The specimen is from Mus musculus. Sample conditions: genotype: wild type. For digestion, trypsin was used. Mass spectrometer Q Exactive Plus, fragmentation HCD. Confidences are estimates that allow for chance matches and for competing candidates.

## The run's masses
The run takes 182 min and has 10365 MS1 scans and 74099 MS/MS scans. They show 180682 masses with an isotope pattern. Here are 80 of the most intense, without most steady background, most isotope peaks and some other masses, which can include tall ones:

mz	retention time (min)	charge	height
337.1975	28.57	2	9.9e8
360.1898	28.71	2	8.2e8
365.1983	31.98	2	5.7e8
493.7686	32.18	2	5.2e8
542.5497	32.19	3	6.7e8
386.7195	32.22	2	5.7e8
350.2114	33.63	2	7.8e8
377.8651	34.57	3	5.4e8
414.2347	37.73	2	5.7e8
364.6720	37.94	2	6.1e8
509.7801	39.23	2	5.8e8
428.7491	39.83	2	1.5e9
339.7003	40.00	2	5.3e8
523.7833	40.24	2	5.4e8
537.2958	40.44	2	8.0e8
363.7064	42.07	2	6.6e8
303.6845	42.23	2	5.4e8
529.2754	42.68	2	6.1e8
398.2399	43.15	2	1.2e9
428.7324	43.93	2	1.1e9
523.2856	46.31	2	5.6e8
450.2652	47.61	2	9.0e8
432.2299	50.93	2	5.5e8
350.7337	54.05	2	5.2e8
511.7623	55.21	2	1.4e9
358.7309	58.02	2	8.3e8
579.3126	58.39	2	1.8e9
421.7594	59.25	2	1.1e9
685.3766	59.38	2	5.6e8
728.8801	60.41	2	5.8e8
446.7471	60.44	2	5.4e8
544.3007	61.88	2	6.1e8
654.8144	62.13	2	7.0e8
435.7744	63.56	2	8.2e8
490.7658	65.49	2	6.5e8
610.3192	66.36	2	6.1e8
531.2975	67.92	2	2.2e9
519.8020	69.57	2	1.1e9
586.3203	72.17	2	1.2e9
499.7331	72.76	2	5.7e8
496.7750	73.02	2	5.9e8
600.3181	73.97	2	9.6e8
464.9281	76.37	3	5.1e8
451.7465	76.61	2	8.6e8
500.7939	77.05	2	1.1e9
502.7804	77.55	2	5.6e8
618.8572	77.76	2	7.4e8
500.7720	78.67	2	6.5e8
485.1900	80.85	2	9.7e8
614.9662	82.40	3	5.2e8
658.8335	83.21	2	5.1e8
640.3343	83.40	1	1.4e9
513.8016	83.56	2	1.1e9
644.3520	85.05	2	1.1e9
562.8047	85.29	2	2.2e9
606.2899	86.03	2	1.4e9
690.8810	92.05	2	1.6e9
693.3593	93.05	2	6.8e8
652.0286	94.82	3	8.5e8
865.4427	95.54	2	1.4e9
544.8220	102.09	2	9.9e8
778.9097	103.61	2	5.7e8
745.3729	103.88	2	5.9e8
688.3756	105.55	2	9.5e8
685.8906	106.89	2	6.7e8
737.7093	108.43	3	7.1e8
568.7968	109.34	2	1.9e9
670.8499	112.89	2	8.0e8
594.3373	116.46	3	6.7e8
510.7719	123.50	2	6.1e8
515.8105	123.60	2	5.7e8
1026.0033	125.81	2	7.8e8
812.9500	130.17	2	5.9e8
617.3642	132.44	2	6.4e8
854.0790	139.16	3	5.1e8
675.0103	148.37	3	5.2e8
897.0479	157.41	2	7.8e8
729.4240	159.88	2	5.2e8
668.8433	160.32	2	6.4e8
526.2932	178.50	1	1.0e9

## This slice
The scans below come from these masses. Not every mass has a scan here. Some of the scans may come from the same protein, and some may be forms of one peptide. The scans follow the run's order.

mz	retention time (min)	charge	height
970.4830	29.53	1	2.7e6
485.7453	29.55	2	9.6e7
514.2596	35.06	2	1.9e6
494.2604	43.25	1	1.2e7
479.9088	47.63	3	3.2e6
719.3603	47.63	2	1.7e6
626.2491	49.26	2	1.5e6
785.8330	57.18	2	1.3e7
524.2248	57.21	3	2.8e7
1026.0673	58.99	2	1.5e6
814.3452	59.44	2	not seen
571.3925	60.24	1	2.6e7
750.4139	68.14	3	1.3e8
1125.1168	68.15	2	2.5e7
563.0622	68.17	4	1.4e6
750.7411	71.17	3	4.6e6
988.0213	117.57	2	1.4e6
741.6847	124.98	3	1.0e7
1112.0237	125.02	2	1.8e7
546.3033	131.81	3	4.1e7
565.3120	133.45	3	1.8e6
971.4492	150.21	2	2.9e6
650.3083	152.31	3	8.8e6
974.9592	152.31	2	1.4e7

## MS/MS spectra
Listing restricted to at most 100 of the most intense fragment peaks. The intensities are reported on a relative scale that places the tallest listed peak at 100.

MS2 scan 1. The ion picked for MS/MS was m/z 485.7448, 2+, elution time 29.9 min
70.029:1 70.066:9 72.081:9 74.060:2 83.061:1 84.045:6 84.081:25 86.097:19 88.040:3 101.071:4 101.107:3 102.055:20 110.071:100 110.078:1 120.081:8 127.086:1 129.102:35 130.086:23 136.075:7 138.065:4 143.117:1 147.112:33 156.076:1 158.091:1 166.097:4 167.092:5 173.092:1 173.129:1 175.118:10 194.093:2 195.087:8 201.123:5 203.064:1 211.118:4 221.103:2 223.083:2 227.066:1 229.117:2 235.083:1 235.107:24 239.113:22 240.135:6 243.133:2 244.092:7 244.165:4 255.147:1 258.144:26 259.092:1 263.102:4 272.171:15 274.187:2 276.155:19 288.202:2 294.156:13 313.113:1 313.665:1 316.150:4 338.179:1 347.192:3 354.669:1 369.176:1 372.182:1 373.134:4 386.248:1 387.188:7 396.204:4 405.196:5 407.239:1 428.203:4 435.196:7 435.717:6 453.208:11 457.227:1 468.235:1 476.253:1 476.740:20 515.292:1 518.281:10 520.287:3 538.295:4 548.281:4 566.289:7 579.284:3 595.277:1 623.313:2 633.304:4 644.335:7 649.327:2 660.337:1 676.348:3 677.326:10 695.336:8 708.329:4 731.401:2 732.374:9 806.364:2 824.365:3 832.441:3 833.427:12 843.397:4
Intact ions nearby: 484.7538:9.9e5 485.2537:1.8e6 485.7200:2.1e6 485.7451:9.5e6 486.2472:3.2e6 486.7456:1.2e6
Explained peaks: [(147.112, "y1"), (276.155, "y2"), (405.196, "y3"), (518.281, "y4"), (633.304, "y5"), (732.374, "y6"), (833.427, "y7"), (239.113, "b2"), (338.179, "b3"), (453.208, "b4"), (566.289, "b5"), (695.336, "b6"), (824.365, "b7"), (129.102, "y1-H2O"), (130.086, "y1-NH3"), (258.144, "y2-H2O"), (387.188, "y3-H2O"), (221.103, "b2-H2O"), (435.196, "b4-H2O"), (548.281, "b5-H2O"), (677.326, "b6-H2O"), (806.364, "b7-H2O"), (211.118, "a2"), (538.295, "a5"), (476.740, "precursor-H2O++"), (173.129, "int. TV-CO"), (201.123, "int. TV"), (229.117, "int. DI"), (243.133, "int. IE"), (259.092, "int. EE"), (316.150, "int. TVD"), (457.227, "int. VDIE"), (72.081, "imm. V"), (74.060, "imm. T"), (84.045, "imm. E-H2O"), (84.081, "imm. K-NH3"), (86.097, "imm. L/I"), (88.040, "imm. D"), (101.107, "imm. K"), (102.055, "imm. E"), (110.071, "imm. H")]
Ranking: {"HTVDIEEK": "99%"}

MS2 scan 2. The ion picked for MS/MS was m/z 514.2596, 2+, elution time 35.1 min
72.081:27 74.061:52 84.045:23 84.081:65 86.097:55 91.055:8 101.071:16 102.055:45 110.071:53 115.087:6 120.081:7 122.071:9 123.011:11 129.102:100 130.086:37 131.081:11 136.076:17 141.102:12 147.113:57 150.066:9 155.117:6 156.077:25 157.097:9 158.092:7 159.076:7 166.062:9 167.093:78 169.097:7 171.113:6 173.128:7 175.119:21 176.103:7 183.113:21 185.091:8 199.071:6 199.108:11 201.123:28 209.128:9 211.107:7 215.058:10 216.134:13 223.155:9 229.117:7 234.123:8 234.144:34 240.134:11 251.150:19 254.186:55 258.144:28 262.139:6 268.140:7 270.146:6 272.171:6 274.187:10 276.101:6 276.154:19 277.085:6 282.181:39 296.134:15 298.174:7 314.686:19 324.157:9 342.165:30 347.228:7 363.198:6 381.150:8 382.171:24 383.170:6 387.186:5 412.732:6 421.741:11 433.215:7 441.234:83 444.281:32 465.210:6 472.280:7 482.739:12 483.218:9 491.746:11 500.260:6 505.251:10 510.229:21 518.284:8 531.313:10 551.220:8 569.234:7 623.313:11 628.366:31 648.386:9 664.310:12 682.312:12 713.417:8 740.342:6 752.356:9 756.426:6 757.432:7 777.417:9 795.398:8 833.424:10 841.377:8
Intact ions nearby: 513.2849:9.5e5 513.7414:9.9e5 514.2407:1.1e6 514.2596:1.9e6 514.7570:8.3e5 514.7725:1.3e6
Compared with scan 1, this peptide measures about 57.03 Da heavier. The peaks in common include that scan's y1, y2, y4 and y7. Shifted by that mass: that scan's b4 to 510.229, b5 to 623.313, b6 to 752.356.
Explained peaks: [(147.113, "y1"), (276.154, "y2"), (518.284, "y4"), (833.424, "y7"), (296.134, "b2"), (510.229, "b4"), (623.313, "b5"), (752.356, "b6"), (129.102, "y1-H2O"), (130.086, "y1-NH3"), (258.144, "y2-H2O"), (387.186, "y3-H2O"), (167.093, "a1"), (268.140, "a2"), (505.251, "precursor-H2O++"), (72.081, "imm. V"), (74.061, "imm. T"), (84.045, "imm. E-H2O"), (84.081, "imm. K-NH3"), (86.097, "imm. L/I"), (102.055, "imm. E"), (110.071, "imm. H")]
Ranking: {"H[Carbamidomethyl]TVDIEEK": "65%", "[Carbamidomethyl]-HTVDIEEK": "25%"}
These differ only in where the modification sits.

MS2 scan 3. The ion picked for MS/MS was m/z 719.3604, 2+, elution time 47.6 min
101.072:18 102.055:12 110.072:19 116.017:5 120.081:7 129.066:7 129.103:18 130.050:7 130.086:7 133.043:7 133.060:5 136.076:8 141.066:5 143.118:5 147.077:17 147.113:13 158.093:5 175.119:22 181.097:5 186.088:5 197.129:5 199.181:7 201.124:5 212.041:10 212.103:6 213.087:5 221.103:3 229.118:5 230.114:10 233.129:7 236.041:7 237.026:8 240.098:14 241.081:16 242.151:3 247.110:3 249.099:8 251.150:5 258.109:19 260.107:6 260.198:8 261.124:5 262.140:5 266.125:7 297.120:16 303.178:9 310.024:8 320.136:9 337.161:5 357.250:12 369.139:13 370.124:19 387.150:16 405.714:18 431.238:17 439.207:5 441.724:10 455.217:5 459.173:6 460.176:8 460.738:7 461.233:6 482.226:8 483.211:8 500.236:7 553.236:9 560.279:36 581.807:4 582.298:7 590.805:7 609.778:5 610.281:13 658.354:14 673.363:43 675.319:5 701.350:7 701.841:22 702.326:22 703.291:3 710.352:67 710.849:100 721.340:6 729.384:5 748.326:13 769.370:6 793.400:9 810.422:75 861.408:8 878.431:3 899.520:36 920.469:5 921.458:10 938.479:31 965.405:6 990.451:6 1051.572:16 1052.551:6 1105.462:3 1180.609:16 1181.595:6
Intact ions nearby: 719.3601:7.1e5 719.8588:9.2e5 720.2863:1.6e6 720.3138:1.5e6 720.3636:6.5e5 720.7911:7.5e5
Explained peaks: [(175.119, "y1"), (303.178, "y2"), (431.238, "y3"), (560.279, "y4"), (673.363, "y5"), (810.422, "y6"), (405.714, "y6++"), (938.479, "y7"), (1051.572, "y8"), (1180.609, "y9"), (590.805, "y9++"), (258.109, "b2"), (387.150, "b3"), (500.236, "b4"), (878.431, "b7"), (158.093, "y1-NH3"), (793.400, "y6-NH3"), (920.469, "y7-H2O"), (921.458, "y7-NH3"), (460.738, "y7-H2O++"), (461.233, "y7-NH3++"), (581.807, "y9-H2O++"), (582.298, "y9-NH3++"), (240.098, "b2-H2O"), (241.081, "b2-NH3"), (369.139, "b3-H2O"), (370.124, "b3-NH3"), (482.226, "b4-H2O"), (483.211, "b4-NH3"), (610.281, "b5-H2O"), (748.326, "b6-NH3"), (861.408, "b7-NH3"), (990.451, "b8-NH3"), (101.072, "a1"), (230.114, "a2"), (710.352, "precursor-H2O++"), (710.849, "precursor-NH3++"), (242.151, "int. LQ"), (251.150, "int. HL"), (266.125, "int. QH"), (102.055, "imm. E"), (110.072, "imm. H")]
Ranking: {"QEELQHLEQQR": "99%"}

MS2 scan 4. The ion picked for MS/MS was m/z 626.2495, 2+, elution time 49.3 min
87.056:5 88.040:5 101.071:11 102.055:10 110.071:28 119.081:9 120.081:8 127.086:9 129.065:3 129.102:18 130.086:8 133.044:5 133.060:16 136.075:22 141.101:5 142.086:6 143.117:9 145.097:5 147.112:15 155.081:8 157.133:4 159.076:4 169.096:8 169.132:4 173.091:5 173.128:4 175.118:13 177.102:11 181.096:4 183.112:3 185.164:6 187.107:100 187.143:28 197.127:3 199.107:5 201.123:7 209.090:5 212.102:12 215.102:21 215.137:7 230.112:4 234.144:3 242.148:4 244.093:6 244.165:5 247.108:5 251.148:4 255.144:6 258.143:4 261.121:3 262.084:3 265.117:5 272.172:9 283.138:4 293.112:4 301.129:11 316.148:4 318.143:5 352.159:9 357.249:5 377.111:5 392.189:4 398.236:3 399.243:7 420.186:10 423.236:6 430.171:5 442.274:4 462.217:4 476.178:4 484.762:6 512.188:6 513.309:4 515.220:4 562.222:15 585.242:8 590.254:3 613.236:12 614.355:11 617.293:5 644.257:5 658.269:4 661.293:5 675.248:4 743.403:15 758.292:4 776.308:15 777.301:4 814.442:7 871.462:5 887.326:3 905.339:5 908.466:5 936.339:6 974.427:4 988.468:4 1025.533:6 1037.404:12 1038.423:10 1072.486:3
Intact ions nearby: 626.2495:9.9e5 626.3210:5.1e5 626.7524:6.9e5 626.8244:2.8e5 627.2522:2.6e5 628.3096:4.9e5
Explained peaks: [(133.060, "y1"), (562.222, "y4"), (661.293, "y5"), (776.308, "y6"), (936.339, "y7"), (1037.404, "y8"), (215.102, "b2"), (316.148, "b3"), (476.178, "b4"), (244.093, "y2-H2O"), (644.257, "y5-NH3"), (758.292, "y6-H2O"), (88.040, "a1"), (187.107, "a2"), (352.159, "int. DVH"), (377.111, "int. TC[Carbamidomethyl]D"), (430.171, "int. HYE"), (512.188, "int. C[Carbamidomethyl]DVH"), (515.220, "int. DVHY"), (87.056, "imm. N"), (102.055, "imm. E"), (110.071, "imm. H"), (133.044, "imm. C(cam)"), (136.075, "imm. Y")]
Ranking: {"DVTC[Carbamidomethyl]DVHYEN": "99%"}

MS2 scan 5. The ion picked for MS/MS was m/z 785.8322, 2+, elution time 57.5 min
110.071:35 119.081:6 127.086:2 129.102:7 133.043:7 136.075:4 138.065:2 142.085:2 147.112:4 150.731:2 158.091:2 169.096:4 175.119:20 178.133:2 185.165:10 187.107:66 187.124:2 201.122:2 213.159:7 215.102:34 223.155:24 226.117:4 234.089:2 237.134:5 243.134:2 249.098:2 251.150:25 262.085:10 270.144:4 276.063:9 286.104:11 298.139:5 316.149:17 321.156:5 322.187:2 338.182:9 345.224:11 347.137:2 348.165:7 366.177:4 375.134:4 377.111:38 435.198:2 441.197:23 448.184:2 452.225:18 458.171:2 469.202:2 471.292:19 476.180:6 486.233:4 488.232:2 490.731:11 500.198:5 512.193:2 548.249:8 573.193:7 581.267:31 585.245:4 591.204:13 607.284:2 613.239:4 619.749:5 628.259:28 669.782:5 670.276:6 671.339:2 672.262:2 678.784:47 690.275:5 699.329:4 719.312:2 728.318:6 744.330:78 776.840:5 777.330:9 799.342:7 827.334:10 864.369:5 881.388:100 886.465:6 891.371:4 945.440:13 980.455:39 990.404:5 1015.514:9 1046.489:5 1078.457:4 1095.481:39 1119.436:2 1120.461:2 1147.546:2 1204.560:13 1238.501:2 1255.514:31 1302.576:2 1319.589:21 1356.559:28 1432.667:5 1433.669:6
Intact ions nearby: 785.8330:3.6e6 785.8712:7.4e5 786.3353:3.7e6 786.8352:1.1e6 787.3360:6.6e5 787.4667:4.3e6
Against scan 4, the neutral mass is about 319.17 Da heavier. Recurring here: that scan's b2, b3 and b4. Shifted by that mass: that scan's y1 to 452.225 (y3 here), y4 to 881.388 (y6 here), y5 to 980.455 (y7 here), y6 to 1095.481 (y8 here), y7 to 1255.514 (y9 here).
Explained peaks: [(175.119, "y1"), (338.182, "y2"), (452.225, "y3"), (581.267, "y4"), (744.330, "y5"), (881.388, "y6"), (441.197, "y6++"), (980.455, "y7"), (490.731, "y7++"), (1095.481, "y8"), (548.249, "y8++"), (1255.514, "y9"), (628.259, "y9++"), (1356.559, "y10"), (678.784, "y10++"), (728.318, "y11++"), (215.102, "b2"), (316.149, "b3"), (476.180, "b4"), (591.204, "b5"), (690.275, "b6"), (827.334, "b7"), (990.404, "b8"), (1119.436, "b9"), (158.091, "y1-NH3"), (321.156, "y2-NH3"), (435.198, "y3-NH3"), (864.369, "y6-NH3"), (1078.457, "y8-NH3"), (619.749, "y9-NH3++"), (669.782, "y10-H2O++"), (670.276, "y10-NH3++"), (719.312, "y11-H2O++"), (298.139, "b3-H2O"), (458.171, "b4-H2O"), (573.193, "b5-H2O"), (672.262, "b6-H2O"), (187.107, "a2"), (448.184, "a4"), (799.342, "a7"), (201.122, "int. VT"), (234.089, "int. TC[Carbamidomethyl]-CO"), (237.134, "int. VH"), (262.085, "int. TC[Carbamidomethyl]"), (276.063, "int. C[Carbamidomethyl]D"), (375.134, "int. C[Carbamidomethyl]DV"), (377.111, "int. TC[Carbamidomethyl]D"), (512.193, "int. C[Carbamidomethyl]DVH"), (110.071, "imm. H"), (133.043, "imm. C(cam)"), (136.075, "imm. Y")]
Ranking: {"DVTC[Carbamidomethyl]DVHYENYR": "99%"}

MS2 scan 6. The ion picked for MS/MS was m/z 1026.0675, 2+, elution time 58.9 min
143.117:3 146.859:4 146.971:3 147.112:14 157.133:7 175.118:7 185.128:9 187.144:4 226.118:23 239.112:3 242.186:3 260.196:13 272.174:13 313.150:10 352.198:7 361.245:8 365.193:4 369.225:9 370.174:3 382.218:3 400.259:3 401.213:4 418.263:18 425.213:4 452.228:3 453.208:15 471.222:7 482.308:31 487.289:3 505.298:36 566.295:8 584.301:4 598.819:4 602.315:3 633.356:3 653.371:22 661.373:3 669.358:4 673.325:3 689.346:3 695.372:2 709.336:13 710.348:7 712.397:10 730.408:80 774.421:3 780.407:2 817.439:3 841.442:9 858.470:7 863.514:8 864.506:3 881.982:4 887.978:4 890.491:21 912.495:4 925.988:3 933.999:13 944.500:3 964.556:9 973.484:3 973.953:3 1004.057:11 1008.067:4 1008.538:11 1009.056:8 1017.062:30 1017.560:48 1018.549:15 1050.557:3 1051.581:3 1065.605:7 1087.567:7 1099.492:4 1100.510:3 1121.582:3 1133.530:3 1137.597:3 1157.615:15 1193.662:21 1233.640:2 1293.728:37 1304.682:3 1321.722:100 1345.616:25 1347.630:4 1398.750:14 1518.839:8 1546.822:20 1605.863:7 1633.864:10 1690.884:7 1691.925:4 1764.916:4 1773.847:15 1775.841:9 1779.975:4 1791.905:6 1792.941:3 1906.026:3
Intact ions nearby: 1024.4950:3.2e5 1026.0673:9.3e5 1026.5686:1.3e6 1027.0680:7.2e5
Explained peaks: [(147.112, "y1"), (260.196, "y2"), (361.245, "y3"), (418.263, "y4"), (505.298, "y5"), (633.356, "y6"), (730.408, "y7"), (858.470, "y8"), (1087.567, "y10"), (1398.750, "y13"), (1779.975, "y16"), (890.491, "y16++"), (933.999, "y17++"), (185.128, "b2"), (653.371, "b6"), (863.514, "b8"), (964.556, "b9"), (1065.605, "b10"), (1193.662, "b11"), (1321.722, "b12"), (661.373, "b12++"), (1546.822, "b14"), (1633.864, "b15"), (817.439, "b15++"), (1690.884, "b16"), (1791.905, "b17"), (242.186, "y2-H2O"), (400.259, "y4-H2O"), (487.289, "y5-H2O"), (712.397, "y7-H2O"), (841.442, "y8-NH3"), (881.982, "y16-NH3++"), (1304.682, "b12-NH3"), (944.500, "b18-NH3++"), (157.133, "a2"), (1293.728, "a12"), (1518.839, "a14"), (1605.863, "a15"), (1017.062, "precursor-H2O++"), (1017.560, "precursor-NH3++"), (226.118, "int. PQ"), (313.150, "int. SPQ"), (370.174, "int. PQSG"), (382.218, "int. PQR"), (471.222, "int. PQSGT"), (584.301, "int. PQSGTL"), (669.358, "int. PLTTQQ")]
Ranking: {"ALSPQRPLTTQQPQSGTLK": "99%"}

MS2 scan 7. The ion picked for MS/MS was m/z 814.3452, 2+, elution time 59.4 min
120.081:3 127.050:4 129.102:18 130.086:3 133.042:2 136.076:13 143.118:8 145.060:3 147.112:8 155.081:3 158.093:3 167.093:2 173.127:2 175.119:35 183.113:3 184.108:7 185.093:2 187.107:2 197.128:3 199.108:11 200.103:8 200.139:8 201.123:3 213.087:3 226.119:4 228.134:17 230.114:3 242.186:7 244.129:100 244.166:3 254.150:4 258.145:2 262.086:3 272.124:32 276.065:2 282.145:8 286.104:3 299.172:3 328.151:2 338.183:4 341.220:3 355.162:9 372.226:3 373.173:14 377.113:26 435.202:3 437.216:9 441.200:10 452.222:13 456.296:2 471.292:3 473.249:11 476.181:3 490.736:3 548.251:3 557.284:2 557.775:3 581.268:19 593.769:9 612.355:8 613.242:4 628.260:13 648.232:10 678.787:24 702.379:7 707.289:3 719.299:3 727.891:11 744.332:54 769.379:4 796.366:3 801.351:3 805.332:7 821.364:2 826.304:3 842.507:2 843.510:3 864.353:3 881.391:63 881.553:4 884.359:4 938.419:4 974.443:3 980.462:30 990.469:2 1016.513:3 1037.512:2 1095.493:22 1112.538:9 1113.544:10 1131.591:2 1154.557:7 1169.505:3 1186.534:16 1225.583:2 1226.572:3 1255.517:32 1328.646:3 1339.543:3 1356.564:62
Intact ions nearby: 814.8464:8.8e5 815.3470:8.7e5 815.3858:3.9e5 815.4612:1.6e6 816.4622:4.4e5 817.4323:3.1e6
Against scan 5, the neutral mass is about 57.03 Da heavier. The peaks in common include scan 5's y7, y7++, y8, y8++, y9, y9++, y10 and y10++. Shifted by that mass: that scan's b2 to 272.124, b3 to 373.173, b5 to 648.232, b7 to 884.359.
Explained peaks: [(175.119, "y1"), (338.183, "y2"), (452.222, "y3"), (581.268, "y4"), (744.332, "y5"), (881.391, "y6"), (441.200, "y6++"), (980.462, "y7"), (490.736, "y7++"), (1095.493, "y8"), (548.251, "y8++"), (1255.517, "y9"), (628.260, "y9++"), (1356.564, "y10"), (678.787, "y10++"), (272.124, "b2"), (373.173, "b3"), (648.232, "b5"), (884.359, "b7"), (158.093, "y1-NH3"), (435.202, "y3-NH3"), (1339.543, "y10-NH3"), (355.162, "b3-H2O"), (145.060, "a1"), (244.129, "a2"), (805.332, "precursor-H2O++"), (173.127, "int. VT-CO"), (183.113, "int. VT-H2O"), (201.123, "int. VT"), (262.086, "int. TC[Carbamidomethyl]"), (276.065, "int. C[Carbamidomethyl]D"), (377.113, "int. TC[Carbamidomethyl]D"), (476.181, "int. VTC[Carbamidomethyl]D"), (133.042, "imm. C(cam)"), (136.076, "imm. Y")]
Ranking: {"[Carbamidomethyl]-DVTC[Carbamidomethyl]DVHYENYR": "70%"}

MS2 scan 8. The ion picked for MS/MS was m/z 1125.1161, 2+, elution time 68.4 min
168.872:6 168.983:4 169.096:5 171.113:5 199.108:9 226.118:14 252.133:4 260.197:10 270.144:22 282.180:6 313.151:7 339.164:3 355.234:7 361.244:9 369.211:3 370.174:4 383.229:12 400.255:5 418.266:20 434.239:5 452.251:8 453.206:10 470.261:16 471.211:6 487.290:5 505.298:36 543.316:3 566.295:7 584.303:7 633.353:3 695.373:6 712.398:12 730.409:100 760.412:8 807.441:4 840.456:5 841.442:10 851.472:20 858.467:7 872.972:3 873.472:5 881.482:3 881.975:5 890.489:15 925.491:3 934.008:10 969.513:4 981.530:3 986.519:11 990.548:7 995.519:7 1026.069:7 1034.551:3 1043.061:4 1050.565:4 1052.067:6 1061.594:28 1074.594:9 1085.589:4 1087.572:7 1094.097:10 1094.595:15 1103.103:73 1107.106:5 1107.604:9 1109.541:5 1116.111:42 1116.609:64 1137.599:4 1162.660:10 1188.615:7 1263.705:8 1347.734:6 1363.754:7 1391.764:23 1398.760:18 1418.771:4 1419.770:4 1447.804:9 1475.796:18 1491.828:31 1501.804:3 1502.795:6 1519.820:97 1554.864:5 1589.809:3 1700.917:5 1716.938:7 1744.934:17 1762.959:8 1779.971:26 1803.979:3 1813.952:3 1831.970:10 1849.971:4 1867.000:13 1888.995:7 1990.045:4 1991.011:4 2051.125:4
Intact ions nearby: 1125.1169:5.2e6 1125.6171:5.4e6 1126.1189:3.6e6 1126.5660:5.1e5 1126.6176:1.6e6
Against scan 6, the neutral mass is about 198.10 Da heavier. Recurring here: scan 6's y6, y7, y8, y10, y13, y16, y16++ and y17++. Shifted by that mass: scan 6's b2 to 383.229 (b4 here), b6 to 851.472 (b8 here), b9 to 1162.660 (b11 here), b10 to 1263.705 (b12 here), b11 to 1391.764 (b13 here).
Explained peaks: [(260.197, "y2"), (361.244, "y3"), (418.266, "y4"), (505.298, "y5"), (633.353, "y6"), (730.409, "y7"), (858.467, "y8"), (986.519, "y9"), (1087.572, "y10"), (1188.615, "y11"), (1398.760, "y13"), (1554.864, "y14"), (1779.971, "y16"), (890.489, "y16++"), (1867.000, "y17"), (934.008, "y17++"), (990.548, "y18++"), (2051.125, "y19"), (1026.069, "y19++"), (1074.594, "y20++"), (199.108, "b2"), (270.144, "b3"), (383.229, "b4"), (470.261, "b5"), (695.373, "b7"), (851.472, "b8"), (1162.660, "b11"), (1263.705, "b12"), (1391.764, "b13"), (1519.820, "b14"), (760.412, "b14++"), (1744.934, "b16"), (872.972, "b16++"), (1831.970, "b17"), (1888.995, "b18"), (1990.045, "b19"), (995.519, "b19++"), (1052.067, "b20++"), (400.255, "y4-H2O"), (487.290, "y5-H2O"), (712.398, "y7-H2O"), (840.456, "y8-H2O"), (841.442, "y8-NH3"), (1762.959, "y16-NH3"), (881.482, "y16-H2O++"), (881.975, "y16-NH3++"), (1849.971, "y17-NH3"), (925.491, "y17-NH3++"), (252.133, "b3-H2O"), (452.251, "b5-H2O"), (1501.804, "b14-H2O"), (1502.795, "b14-NH3"), (1813.952, "b17-H2O"), (1043.061, "b20-H2O++"), (171.113, "a2"), (355.234, "a4"), (1491.828, "a14"), (1716.938, "a16"), (1803.979, "a17"), (1116.111, "precursor-H2O++"), (1116.609, "precursor-NH3++"), (169.096, "int. PA"), (226.118, "int. PQ"), (282.180, "int. PAL"), (313.151, "int. SPQ"), (369.211, "int. PALS"), (370.174, "int. PQSG"), (584.303, "int. PQSGTL"), (873.472, "b16++ M+1")]
Ranking: {"TPALSPQRPLTTQQPQSGTLK": "99%"}

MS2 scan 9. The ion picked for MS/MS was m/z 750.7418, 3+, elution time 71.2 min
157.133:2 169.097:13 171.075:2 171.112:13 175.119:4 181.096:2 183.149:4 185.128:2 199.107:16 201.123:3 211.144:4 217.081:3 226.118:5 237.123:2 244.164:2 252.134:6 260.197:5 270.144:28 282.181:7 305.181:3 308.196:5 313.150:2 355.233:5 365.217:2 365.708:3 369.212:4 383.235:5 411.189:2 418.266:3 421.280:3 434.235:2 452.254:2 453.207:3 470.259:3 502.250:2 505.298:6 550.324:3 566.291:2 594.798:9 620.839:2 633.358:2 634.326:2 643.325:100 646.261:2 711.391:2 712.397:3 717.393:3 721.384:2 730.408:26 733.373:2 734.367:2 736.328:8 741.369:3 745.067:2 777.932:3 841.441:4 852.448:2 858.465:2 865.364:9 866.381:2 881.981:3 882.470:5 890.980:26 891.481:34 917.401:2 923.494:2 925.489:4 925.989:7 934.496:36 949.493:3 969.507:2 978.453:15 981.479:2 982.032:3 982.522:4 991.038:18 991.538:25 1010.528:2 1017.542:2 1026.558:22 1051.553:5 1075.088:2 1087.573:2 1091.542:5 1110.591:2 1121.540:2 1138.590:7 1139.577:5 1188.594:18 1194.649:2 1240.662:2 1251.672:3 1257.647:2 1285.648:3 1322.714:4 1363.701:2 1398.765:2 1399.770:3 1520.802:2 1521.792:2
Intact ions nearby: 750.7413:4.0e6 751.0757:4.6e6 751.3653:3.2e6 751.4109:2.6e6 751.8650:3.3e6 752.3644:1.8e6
Compared with scan 8, this peptide measures about 0.99 Da heavier. The peaks in common include that scan's y2, y4, y5, y6, y7, y8, y10 and y13. Moved by the same mass, divided by the ion's charge: scan 8's b8 to 852.448, b14 to 1520.802, y16++ to 890.980, y17++ to 934.496, y18++ to 991.038.
Explained peaks: [(260.197, "y2"), (418.266, "y4"), (505.298, "y5"), (633.358, "y6"), (730.408, "y7"), (365.708, "y7++"), (858.465, "y8"), (1087.573, "y10"), (1398.765, "y13"), (777.932, "y14++"), (890.980, "y16++"), (934.496, "y17++"), (991.038, "y18++"), (1026.558, "y19++"), (1075.088, "y20++"), (199.107, "b2"), (270.144, "b3"), (470.259, "b5"), (852.448, "b8"), (1520.802, "b14"), (201.123, "y4-NH3++"), (712.397, "y7-H2O"), (841.441, "y8-NH3"), (969.507, "y9-NH3"), (881.981, "y16-H2O++"), (882.470, "y16-NH3++"), (925.489, "y17-H2O++"), (925.989, "y17-NH3++"), (982.032, "y18-H2O++"), (982.522, "y18-NH3++"), (1017.542, "y19-H2O++"), (181.096, "b2-H2O"), (252.134, "b3-H2O"), (365.217, "b4-H2O"), (452.254, "b5-H2O"), (171.112, "a2"), (745.067, "precursor-NH3+++"), (157.133, "int. AL-CO"), (169.097, "int. PA"), (183.149, "int. PL-CO"), (185.128, "int. AL"), (211.144, "int. PL"), (226.118, "int. QP"), (282.181, "int. PAL"), (313.150, "int. PQS"), (369.212, "int. PALS"), (891.481, "y16++ M+1"), (991.538, "y18++ M+1"), (1399.770, "y13 M+1"), (1521.792, "b14 M+1")]
Ranking: {"TPALSPQ[Deamidated]RPLTTQQPQSGTLK": "95%"}

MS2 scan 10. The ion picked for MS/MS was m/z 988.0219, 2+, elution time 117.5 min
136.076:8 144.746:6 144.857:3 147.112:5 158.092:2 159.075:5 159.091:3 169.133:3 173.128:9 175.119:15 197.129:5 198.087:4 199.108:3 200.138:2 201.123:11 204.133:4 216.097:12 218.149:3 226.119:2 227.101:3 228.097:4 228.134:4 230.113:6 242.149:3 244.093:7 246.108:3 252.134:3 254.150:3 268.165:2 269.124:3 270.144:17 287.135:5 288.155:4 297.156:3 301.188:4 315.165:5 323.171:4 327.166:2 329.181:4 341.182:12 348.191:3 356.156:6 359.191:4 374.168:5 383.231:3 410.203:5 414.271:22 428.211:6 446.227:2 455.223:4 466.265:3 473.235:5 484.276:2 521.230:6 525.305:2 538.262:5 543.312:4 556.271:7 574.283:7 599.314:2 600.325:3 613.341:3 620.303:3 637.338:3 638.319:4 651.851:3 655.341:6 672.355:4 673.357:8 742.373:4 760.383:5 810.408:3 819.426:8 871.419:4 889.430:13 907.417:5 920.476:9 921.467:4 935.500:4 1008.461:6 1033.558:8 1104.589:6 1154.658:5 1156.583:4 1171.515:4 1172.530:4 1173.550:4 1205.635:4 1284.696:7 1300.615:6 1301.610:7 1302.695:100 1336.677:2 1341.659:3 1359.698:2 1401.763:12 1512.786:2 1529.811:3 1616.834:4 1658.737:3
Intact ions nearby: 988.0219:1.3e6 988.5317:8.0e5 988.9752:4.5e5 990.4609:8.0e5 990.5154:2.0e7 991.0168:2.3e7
Explained peaks: [(147.112, "y1"), (218.149, "y2"), (414.271, "y4"), (543.312, "y5"), (672.355, "y6"), (819.426, "y7"), (920.476, "y8"), (1033.558, "y9"), (1104.589, "y10"), (1205.635, "y11"), (1302.695, "y12"), (651.851, "y12++"), (1401.763, "y13"), (1529.811, "y14"), (1616.834, "y15"), (201.123, "b2"), (288.155, "b3"), (359.191, "b4"), (446.227, "b5"), (574.283, "b6"), (673.357, "b7"), (200.138, "y2-H2O"), (525.305, "y5-H2O"), (1284.696, "y12-H2O"), (1512.786, "y14-NH3"), (935.500, "y18-H2O++"), (270.144, "b3-H2O"), (341.182, "b4-H2O"), (428.211, "b5-H2O"), (556.271, "b6-H2O"), (655.341, "b7-H2O"), (173.128, "a2"), (159.075, "int. SA"), (169.133, "int. VP-CO"), (197.129, "int. VP"), (198.087, "int. SQ-H2O"), (199.108, "int. PT"), (216.097, "int. SQ"), (227.101, "int. EP"), (228.097, "int. SAS-H2O"), (228.134, "int. QV"), (246.108, "int. SAS"), (268.165, "int. PVA"), (269.124, "int. ASQ-H2O"), (287.135, "int. ASQ"), (297.156, "int. SQV-H2O"), (315.165, "int. SQV"), (374.168, "int. SASQ"), (383.231, "int. PTAL"), (484.276, "int. PTALT")]
Ranking: {"SLSASQVPTALTFEEPVAK": "99%"}

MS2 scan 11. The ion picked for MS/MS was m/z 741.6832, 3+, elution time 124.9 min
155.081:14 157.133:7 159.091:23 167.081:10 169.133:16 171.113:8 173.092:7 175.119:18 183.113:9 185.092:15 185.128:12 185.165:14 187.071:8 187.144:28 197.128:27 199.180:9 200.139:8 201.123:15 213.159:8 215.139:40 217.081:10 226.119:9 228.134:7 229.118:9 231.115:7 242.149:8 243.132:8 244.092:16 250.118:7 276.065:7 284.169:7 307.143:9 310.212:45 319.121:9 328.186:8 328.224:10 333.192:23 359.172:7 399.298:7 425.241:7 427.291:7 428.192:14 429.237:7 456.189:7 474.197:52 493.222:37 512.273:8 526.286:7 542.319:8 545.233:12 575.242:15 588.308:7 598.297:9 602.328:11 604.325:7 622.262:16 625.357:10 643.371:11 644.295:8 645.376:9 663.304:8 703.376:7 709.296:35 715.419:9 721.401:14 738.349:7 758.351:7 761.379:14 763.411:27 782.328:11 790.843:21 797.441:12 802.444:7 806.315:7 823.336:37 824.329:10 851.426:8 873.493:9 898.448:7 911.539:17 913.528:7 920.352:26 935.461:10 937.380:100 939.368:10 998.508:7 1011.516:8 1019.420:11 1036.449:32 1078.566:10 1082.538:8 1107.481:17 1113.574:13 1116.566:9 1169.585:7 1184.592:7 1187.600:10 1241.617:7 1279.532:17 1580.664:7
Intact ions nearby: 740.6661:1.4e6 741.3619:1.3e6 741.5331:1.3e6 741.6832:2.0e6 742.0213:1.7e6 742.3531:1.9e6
Explained peaks: [(333.192, "y2"), (493.222, "y3"), (622.262, "y4"), (709.296, "y5"), (823.336, "y6"), (937.380, "y7"), (1036.449, "y8"), (1107.481, "y9"), (1279.532, "y11"), (1580.664, "y14"), (790.843, "y14++"), (215.139, "b2"), (328.224, "b3"), (427.291, "b4"), (542.319, "b5"), (643.371, "b6"), (797.441, "b8"), (1116.566, "b11"), (1187.600, "b12"), (806.315, "y6-NH3"), (920.352, "y7-NH3"), (1019.420, "y8-NH3"), (782.328, "y14-NH3++"), (197.128, "b2-H2O"), (310.212, "b3-H2O"), (625.357, "b6-H2O"), (1169.585, "b12-H2O"), (187.144, "a2"), (399.298, "a4"), (155.081, "int. PG"), (171.113, "int. AV"), (185.165, "int. IV-CO"), (187.071, "int. DA"), (213.159, "int. IV"), (217.081, "int. DT"), (244.092, "int. GDA"), (328.186, "int. IVD"), (359.172, "int. PGFG"), (429.237, "int. TIVD"), (474.197, "int. PGFGD"), (545.233, "int. PGFGDA"), (159.091, "imm. W")]
Ranking: {"LTIVDTPGFGDAVNNSEC[Carbamidomethyl]WK": "99%"}

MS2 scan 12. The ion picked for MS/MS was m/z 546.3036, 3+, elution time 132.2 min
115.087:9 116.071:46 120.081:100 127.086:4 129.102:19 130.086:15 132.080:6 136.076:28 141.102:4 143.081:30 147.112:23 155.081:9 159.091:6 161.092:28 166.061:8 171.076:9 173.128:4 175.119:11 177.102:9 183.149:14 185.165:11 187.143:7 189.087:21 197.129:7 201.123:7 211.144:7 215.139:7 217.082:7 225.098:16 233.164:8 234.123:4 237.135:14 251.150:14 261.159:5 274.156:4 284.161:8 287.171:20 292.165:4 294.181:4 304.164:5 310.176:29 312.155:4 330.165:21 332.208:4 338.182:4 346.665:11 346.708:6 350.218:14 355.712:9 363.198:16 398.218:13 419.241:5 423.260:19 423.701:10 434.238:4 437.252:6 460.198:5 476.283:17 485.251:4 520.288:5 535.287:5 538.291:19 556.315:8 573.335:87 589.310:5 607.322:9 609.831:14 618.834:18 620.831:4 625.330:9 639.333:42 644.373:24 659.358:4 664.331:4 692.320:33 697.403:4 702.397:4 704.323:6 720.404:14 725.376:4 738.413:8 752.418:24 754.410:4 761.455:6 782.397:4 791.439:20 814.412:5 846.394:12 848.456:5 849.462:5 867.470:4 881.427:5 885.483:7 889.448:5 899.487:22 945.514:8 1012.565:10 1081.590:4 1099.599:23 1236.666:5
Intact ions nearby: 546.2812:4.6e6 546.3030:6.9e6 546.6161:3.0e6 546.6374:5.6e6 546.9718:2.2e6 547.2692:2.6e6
Explained peaks: [(147.112, "y1"), (310.176, "y2"), (423.260, "y3"), (639.333, "y5"), (752.418, "y6"), (899.487, "y7"), (1012.565, "y8"), (1236.666, "y10"), (618.834, "y10++"), (189.087, "b2"), (625.330, "b6"), (738.413, "b7"), (885.483, "b8"), (129.102, "y1-H2O"), (130.086, "y1-NH3"), (292.165, "y2-H2O"), (609.831, "y10-H2O++"), (659.358, "y11-H2O++"), (171.076, "b2-H2O"), (284.161, "b3-H2O"), (520.288, "b5-H2O"), (607.322, "b6-H2O"), (304.164, "b6-H2O++"), (720.404, "b7-H2O"), (867.470, "b8-H2O"), (434.238, "b8-H2O++"), (161.092, "a2"), (173.128, "int. SL-CO"), (187.143, "int. TL-CO"), (197.129, "int. TL-H2O"), (201.123, "int. SL"), (215.139, "int. TL"), (217.082, "int. TD"), (225.098, "int. HS"), (233.164, "int. LF-CO"), (237.135, "int. VH"), (261.159, "int. LF"), (312.155, "int. LTD-H2O"), (330.165, "int. LTD"), (338.182, "int. HSL"), (350.218, "int. LVH"), (437.252, "int. LVHS"), (485.251, "int. HSLF"), (120.081, "imm. F"), (136.076, "imm. Y")]
Ranking: {"STLVHSLFLTDLYK": "99%"}

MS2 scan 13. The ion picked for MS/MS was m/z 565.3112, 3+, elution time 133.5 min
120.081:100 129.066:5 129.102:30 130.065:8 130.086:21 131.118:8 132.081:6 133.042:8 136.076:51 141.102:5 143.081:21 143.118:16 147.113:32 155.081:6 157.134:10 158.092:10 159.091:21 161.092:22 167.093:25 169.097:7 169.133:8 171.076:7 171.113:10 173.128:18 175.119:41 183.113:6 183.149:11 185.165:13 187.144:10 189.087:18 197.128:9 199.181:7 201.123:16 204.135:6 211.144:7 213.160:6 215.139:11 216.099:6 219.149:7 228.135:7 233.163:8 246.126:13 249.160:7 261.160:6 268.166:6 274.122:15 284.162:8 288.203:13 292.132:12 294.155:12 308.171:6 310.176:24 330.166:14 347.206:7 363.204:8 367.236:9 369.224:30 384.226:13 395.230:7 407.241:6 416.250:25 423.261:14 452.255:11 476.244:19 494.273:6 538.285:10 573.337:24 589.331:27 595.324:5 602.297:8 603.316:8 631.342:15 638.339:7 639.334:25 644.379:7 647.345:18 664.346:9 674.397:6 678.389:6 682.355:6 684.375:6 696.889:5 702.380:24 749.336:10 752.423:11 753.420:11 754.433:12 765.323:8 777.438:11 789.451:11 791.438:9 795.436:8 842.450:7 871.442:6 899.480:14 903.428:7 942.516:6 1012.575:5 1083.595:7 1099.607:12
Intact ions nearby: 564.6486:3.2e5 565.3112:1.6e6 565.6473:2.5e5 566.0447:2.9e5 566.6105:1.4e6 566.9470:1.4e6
Compared with scan 12, the neutral mass is about 57.02 Da heavier. Shared peaks include scan 12's b2, y1, y2, y3, y5, y6, y7 and y8. Moved by the same mass, divided by the ion's charge: that scan's b6 to 682.355, b7 to 795.436, b8 to 942.516, y10++ to 647.345.
Explained peaks: [(147.113, "y1"), (310.176, "y2"), (423.261, "y3"), (538.285, "y4"), (639.334, "y5"), (752.423, "y6"), (899.480, "y7"), (1012.575, "y8"), (1099.607, "y9"), (647.345, "y10++"), (696.889, "y11++"), (753.420, "y12++"), (189.087, "b2"), (595.324, "b5"), (682.355, "b6"), (795.436, "b7"), (942.516, "b8"), (129.102, "y1-H2O"), (130.086, "y1-NH3"), (638.339, "y10-H2O++"), (171.076, "b2-H2O"), (284.162, "b3-H2O"), (664.346, "b6-H2O"), (777.438, "b7-H2O"), (161.092, "a2"), (330.166, "int. LTD"), (407.241, "int. LVH[Carbamidomethyl]"), (494.273, "int. LVH[Carbamidomethyl]S"), (120.081, "imm. F"), (136.076, "imm. Y")]
Ranking: {"STLVH[Carbamidomethyl]SLFLTDLYK": "90%"}

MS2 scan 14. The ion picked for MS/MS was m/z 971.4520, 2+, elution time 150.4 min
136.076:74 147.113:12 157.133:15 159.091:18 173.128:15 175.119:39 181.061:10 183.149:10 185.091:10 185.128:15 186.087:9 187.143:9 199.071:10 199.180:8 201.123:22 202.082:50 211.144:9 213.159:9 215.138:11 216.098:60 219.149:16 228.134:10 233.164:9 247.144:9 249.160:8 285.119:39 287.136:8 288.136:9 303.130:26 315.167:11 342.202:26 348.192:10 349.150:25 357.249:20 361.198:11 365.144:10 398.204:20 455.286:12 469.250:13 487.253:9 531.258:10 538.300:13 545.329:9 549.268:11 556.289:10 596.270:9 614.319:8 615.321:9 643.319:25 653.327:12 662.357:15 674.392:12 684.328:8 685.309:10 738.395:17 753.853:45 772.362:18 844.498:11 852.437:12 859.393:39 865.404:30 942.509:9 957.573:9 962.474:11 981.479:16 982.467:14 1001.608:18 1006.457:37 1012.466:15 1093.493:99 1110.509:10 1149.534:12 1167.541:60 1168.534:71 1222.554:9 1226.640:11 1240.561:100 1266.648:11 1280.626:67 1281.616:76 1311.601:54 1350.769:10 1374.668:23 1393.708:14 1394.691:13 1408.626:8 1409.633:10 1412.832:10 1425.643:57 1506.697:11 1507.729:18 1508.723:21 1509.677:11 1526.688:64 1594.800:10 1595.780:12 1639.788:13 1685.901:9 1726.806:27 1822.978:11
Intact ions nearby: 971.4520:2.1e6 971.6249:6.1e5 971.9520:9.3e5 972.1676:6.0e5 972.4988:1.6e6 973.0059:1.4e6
Explained peaks: [(175.119, "y1"), (556.289, "y4"), (643.319, "y5"), (772.362, "y6"), (859.393, "y7"), (1006.457, "y8"), (1093.493, "y9"), (1240.561, "y10"), (1311.601, "y11"), (1425.643, "y12"), (1526.688, "y13"), (1639.788, "y14"), (1726.806, "y15"), (216.098, "b2"), (303.130, "b3"), (1222.554, "y10-H2O"), (1408.626, "y12-NH3"), (199.071, "b2-NH3"), (285.119, "b3-H2O"), (398.204, "b4-H2O"), (684.328, "b7-H2O"), (685.309, "b7-NH3"), (287.136, "int. TNA"), (1409.633, "y12-NH3 M+1")]
Ranking: {"SQSLTNAFSFSESSFFR": "99%"}

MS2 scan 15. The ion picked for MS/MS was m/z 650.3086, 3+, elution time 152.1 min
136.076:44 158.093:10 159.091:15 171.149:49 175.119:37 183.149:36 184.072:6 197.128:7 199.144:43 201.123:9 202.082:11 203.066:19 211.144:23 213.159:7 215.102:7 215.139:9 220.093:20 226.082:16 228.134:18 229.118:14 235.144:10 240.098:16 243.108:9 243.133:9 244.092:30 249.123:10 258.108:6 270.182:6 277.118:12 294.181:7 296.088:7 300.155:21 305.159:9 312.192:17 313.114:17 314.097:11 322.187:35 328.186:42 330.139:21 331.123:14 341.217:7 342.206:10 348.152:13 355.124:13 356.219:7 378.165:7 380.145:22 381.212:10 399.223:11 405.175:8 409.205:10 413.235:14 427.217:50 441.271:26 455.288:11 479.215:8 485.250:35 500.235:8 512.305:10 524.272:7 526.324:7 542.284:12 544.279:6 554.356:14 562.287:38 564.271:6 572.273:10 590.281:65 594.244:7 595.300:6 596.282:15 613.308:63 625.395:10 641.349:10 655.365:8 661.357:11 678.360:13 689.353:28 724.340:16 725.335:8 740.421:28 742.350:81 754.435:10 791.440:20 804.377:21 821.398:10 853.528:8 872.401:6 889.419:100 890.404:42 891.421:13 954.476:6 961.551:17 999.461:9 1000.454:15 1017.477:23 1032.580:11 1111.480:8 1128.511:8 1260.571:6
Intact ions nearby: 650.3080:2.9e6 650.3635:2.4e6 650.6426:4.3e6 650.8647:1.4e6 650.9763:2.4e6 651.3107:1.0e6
Explained peaks: [(175.119, "y1"), (322.187, "y2"), (485.250, "y3"), (613.308, "y4"), (742.350, "y5"), (889.419, "y6"), (1017.477, "y7"), (1260.571, "y9"), (211.144, "b2"), (312.192, "b3"), (427.217, "b4"), (590.281, "b5"), (689.353, "b6"), (804.377, "b7"), (158.093, "y1-NH3"), (305.159, "y2-NH3"), (595.300, "y4-H2O"), (596.282, "y4-NH3"), (724.340, "y5-H2O"), (872.401, "y6-NH3"), (999.461, "y7-H2O"), (1000.454, "y7-NH3"), (500.235, "y7-H2O++"), (1128.511, "y8-NH3"), (564.271, "y8-H2O++"), (294.181, "b3-H2O"), (409.205, "b4-H2O"), (572.273, "b5-H2O"), (183.149, "a2"), (399.223, "a4"), (562.287, "a5"), (661.357, "a6"), (197.128, "int. IT-H2O"), (215.102, "int. VD"), (215.139, "int. IT"), (240.098, "int. EQ-H2O"), (244.092, "int. DQ"), (249.123, "int. FE-CO"), (258.108, "int. EQ"), (277.118, "int. FE"), (378.165, "int. DYV"), (380.145, "int. TDY"), (405.175, "int. QFE"), (479.215, "int. TDYV"), (136.076, "imm. Y")]
Ranking: {"PITDYVDQQFEQYFR": "99%"}

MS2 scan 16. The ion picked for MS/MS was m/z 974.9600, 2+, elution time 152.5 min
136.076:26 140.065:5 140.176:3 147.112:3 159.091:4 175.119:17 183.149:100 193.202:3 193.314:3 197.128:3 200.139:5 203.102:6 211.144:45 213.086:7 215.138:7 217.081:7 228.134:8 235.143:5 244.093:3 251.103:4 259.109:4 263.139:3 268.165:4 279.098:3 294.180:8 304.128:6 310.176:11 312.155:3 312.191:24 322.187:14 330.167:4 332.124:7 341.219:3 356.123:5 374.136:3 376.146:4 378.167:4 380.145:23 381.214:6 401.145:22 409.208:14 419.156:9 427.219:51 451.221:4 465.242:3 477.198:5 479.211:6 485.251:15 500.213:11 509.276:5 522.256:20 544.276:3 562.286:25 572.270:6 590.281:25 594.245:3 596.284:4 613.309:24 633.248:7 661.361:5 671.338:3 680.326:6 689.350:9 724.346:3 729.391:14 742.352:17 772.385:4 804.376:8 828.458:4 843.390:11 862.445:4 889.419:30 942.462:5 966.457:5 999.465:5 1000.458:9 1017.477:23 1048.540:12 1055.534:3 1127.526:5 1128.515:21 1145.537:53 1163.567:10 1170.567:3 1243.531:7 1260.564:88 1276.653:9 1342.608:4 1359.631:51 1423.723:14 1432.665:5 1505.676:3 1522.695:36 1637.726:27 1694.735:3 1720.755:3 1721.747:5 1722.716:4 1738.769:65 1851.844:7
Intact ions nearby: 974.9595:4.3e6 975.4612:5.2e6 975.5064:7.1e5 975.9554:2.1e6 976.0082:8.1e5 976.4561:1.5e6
The same neutral mass as scan 15, at another charge and at about the same time. Shared peaks include that scan's y1, y2, y3, y4, y5, y6, y7 and y9.
Explained peaks: [(175.119, "y1"), (322.187, "y2"), (485.251, "y3"), (613.309, "y4"), (742.352, "y5"), (889.419, "y6"), (1017.477, "y7"), (1145.537, "y8"), (1260.564, "y9"), (1359.631, "y10"), (680.326, "y10++"), (1522.695, "y11"), (1637.726, "y12"), (1738.769, "y13"), (1851.844, "y14"), (211.144, "b2"), (312.191, "b3"), (427.219, "b4"), (590.281, "b5"), (689.350, "b6"), (804.376, "b7"), (596.284, "y4-NH3"), (724.346, "y5-H2O"), (999.465, "y7-H2O"), (1000.458, "y7-NH3"), (1127.526, "y8-H2O"), (1128.515, "y8-NH3"), (1243.531, "y9-NH3"), (1342.608, "y10-NH3"), (1505.676, "y11-NH3"), (1720.755, "y13-H2O"), (1721.747, "y13-NH3"), (294.180, "b3-H2O"), (409.208, "b4-H2O"), (572.270, "b5-H2O"), (671.338, "b6-H2O"), (183.149, "a2"), (562.286, "a5"), (197.128, "int. IT-H2O"), (215.138, "int. IT"), (217.081, "int. TD"), (235.143, "int. YV-CO"), (244.093, "int. DQ"), (251.103, "int. DY-CO"), (263.139, "int. YV"), (279.098, "int. DY"), (312.155, "int. ITD-H2O"), (330.167, "int. ITD"), (378.167, "int. DYV"), (380.145, "int. TDY"), (479.211, "int. TDYV"), (136.076, "imm. Y")]
Ranking: {"PITDYVDQQFEQYFR": "99%"}

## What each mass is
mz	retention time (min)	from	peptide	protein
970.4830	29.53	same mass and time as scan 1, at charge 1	HTVDIEEK	Septin5
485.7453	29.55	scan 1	HTVDIEEK	Septin5
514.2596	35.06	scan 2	H[Carbamidomethyl]TVDIEEK (site uncertain)	Septin5
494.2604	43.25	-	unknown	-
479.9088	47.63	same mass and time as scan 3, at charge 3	QEELQHLEQQR	Plec
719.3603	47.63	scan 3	QEELQHLEQQR	Plec
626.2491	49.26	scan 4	DVTC[Carbamidomethyl]DVHYEN	Septin5
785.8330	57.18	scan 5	DVTC[Carbamidomethyl]DVHYENYR	Septin5
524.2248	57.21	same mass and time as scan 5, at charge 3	DVTC[Carbamidomethyl]DVHYENYR	Septin5
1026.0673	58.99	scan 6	ALSPQRPLTTQQPQSGTLK	Syn2
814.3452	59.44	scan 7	[Carbamidomethyl]-DVTC[Carbamidomethyl]DVHYENYR (uncertain)	Septin5, if the peptide is right
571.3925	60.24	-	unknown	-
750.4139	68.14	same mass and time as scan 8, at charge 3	TPALSPQRPLTTQQPQSGTLK	Syn2
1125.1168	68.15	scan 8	TPALSPQRPLTTQQPQSGTLK	Syn2
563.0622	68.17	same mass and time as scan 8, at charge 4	TPALSPQRPLTTQQPQSGTLK	Syn2
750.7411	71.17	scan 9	TPALSPQ[Deamidated]RPLTTQQPQSGTLK	Syn2
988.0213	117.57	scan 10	SLSASQVPTALTFEEPVAK	Map4
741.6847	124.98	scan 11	LTIVDTPGFGDAVNNSEC[Carbamidomethyl]WK	Septin5
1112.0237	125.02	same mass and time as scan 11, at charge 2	LTIVDTPGFGDAVNNSEC[Carbamidomethyl]WK	Septin5
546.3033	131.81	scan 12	STLVHSLFLTDLYK	Septin5
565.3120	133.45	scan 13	STLVH[Carbamidomethyl]SLFLTDLYK	Septin5
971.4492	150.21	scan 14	SQSLTNAFSFSESSFFR	Syn2
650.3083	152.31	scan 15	PITDYVDQQFEQYFR	Septin5
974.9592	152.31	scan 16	PITDYVDQQFEQYFR	Septin5

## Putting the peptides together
- Scans 1, 2, 4, 5, 11, 12, 13, 15 and 16: 6 peptides of Septin-5 (Septin5, Q9Z2Q6). These scans cover residues 58-71, 91-98, 104-138 and 297-308 of its 369 residues. Scan 7 may belong here too.
- Scans 6, 8, 9 and 14: 3 peptides of Synapsin-2 (Syn2, Q64332). These scans cover residues 422-442 and 544-560 of its 586 residues.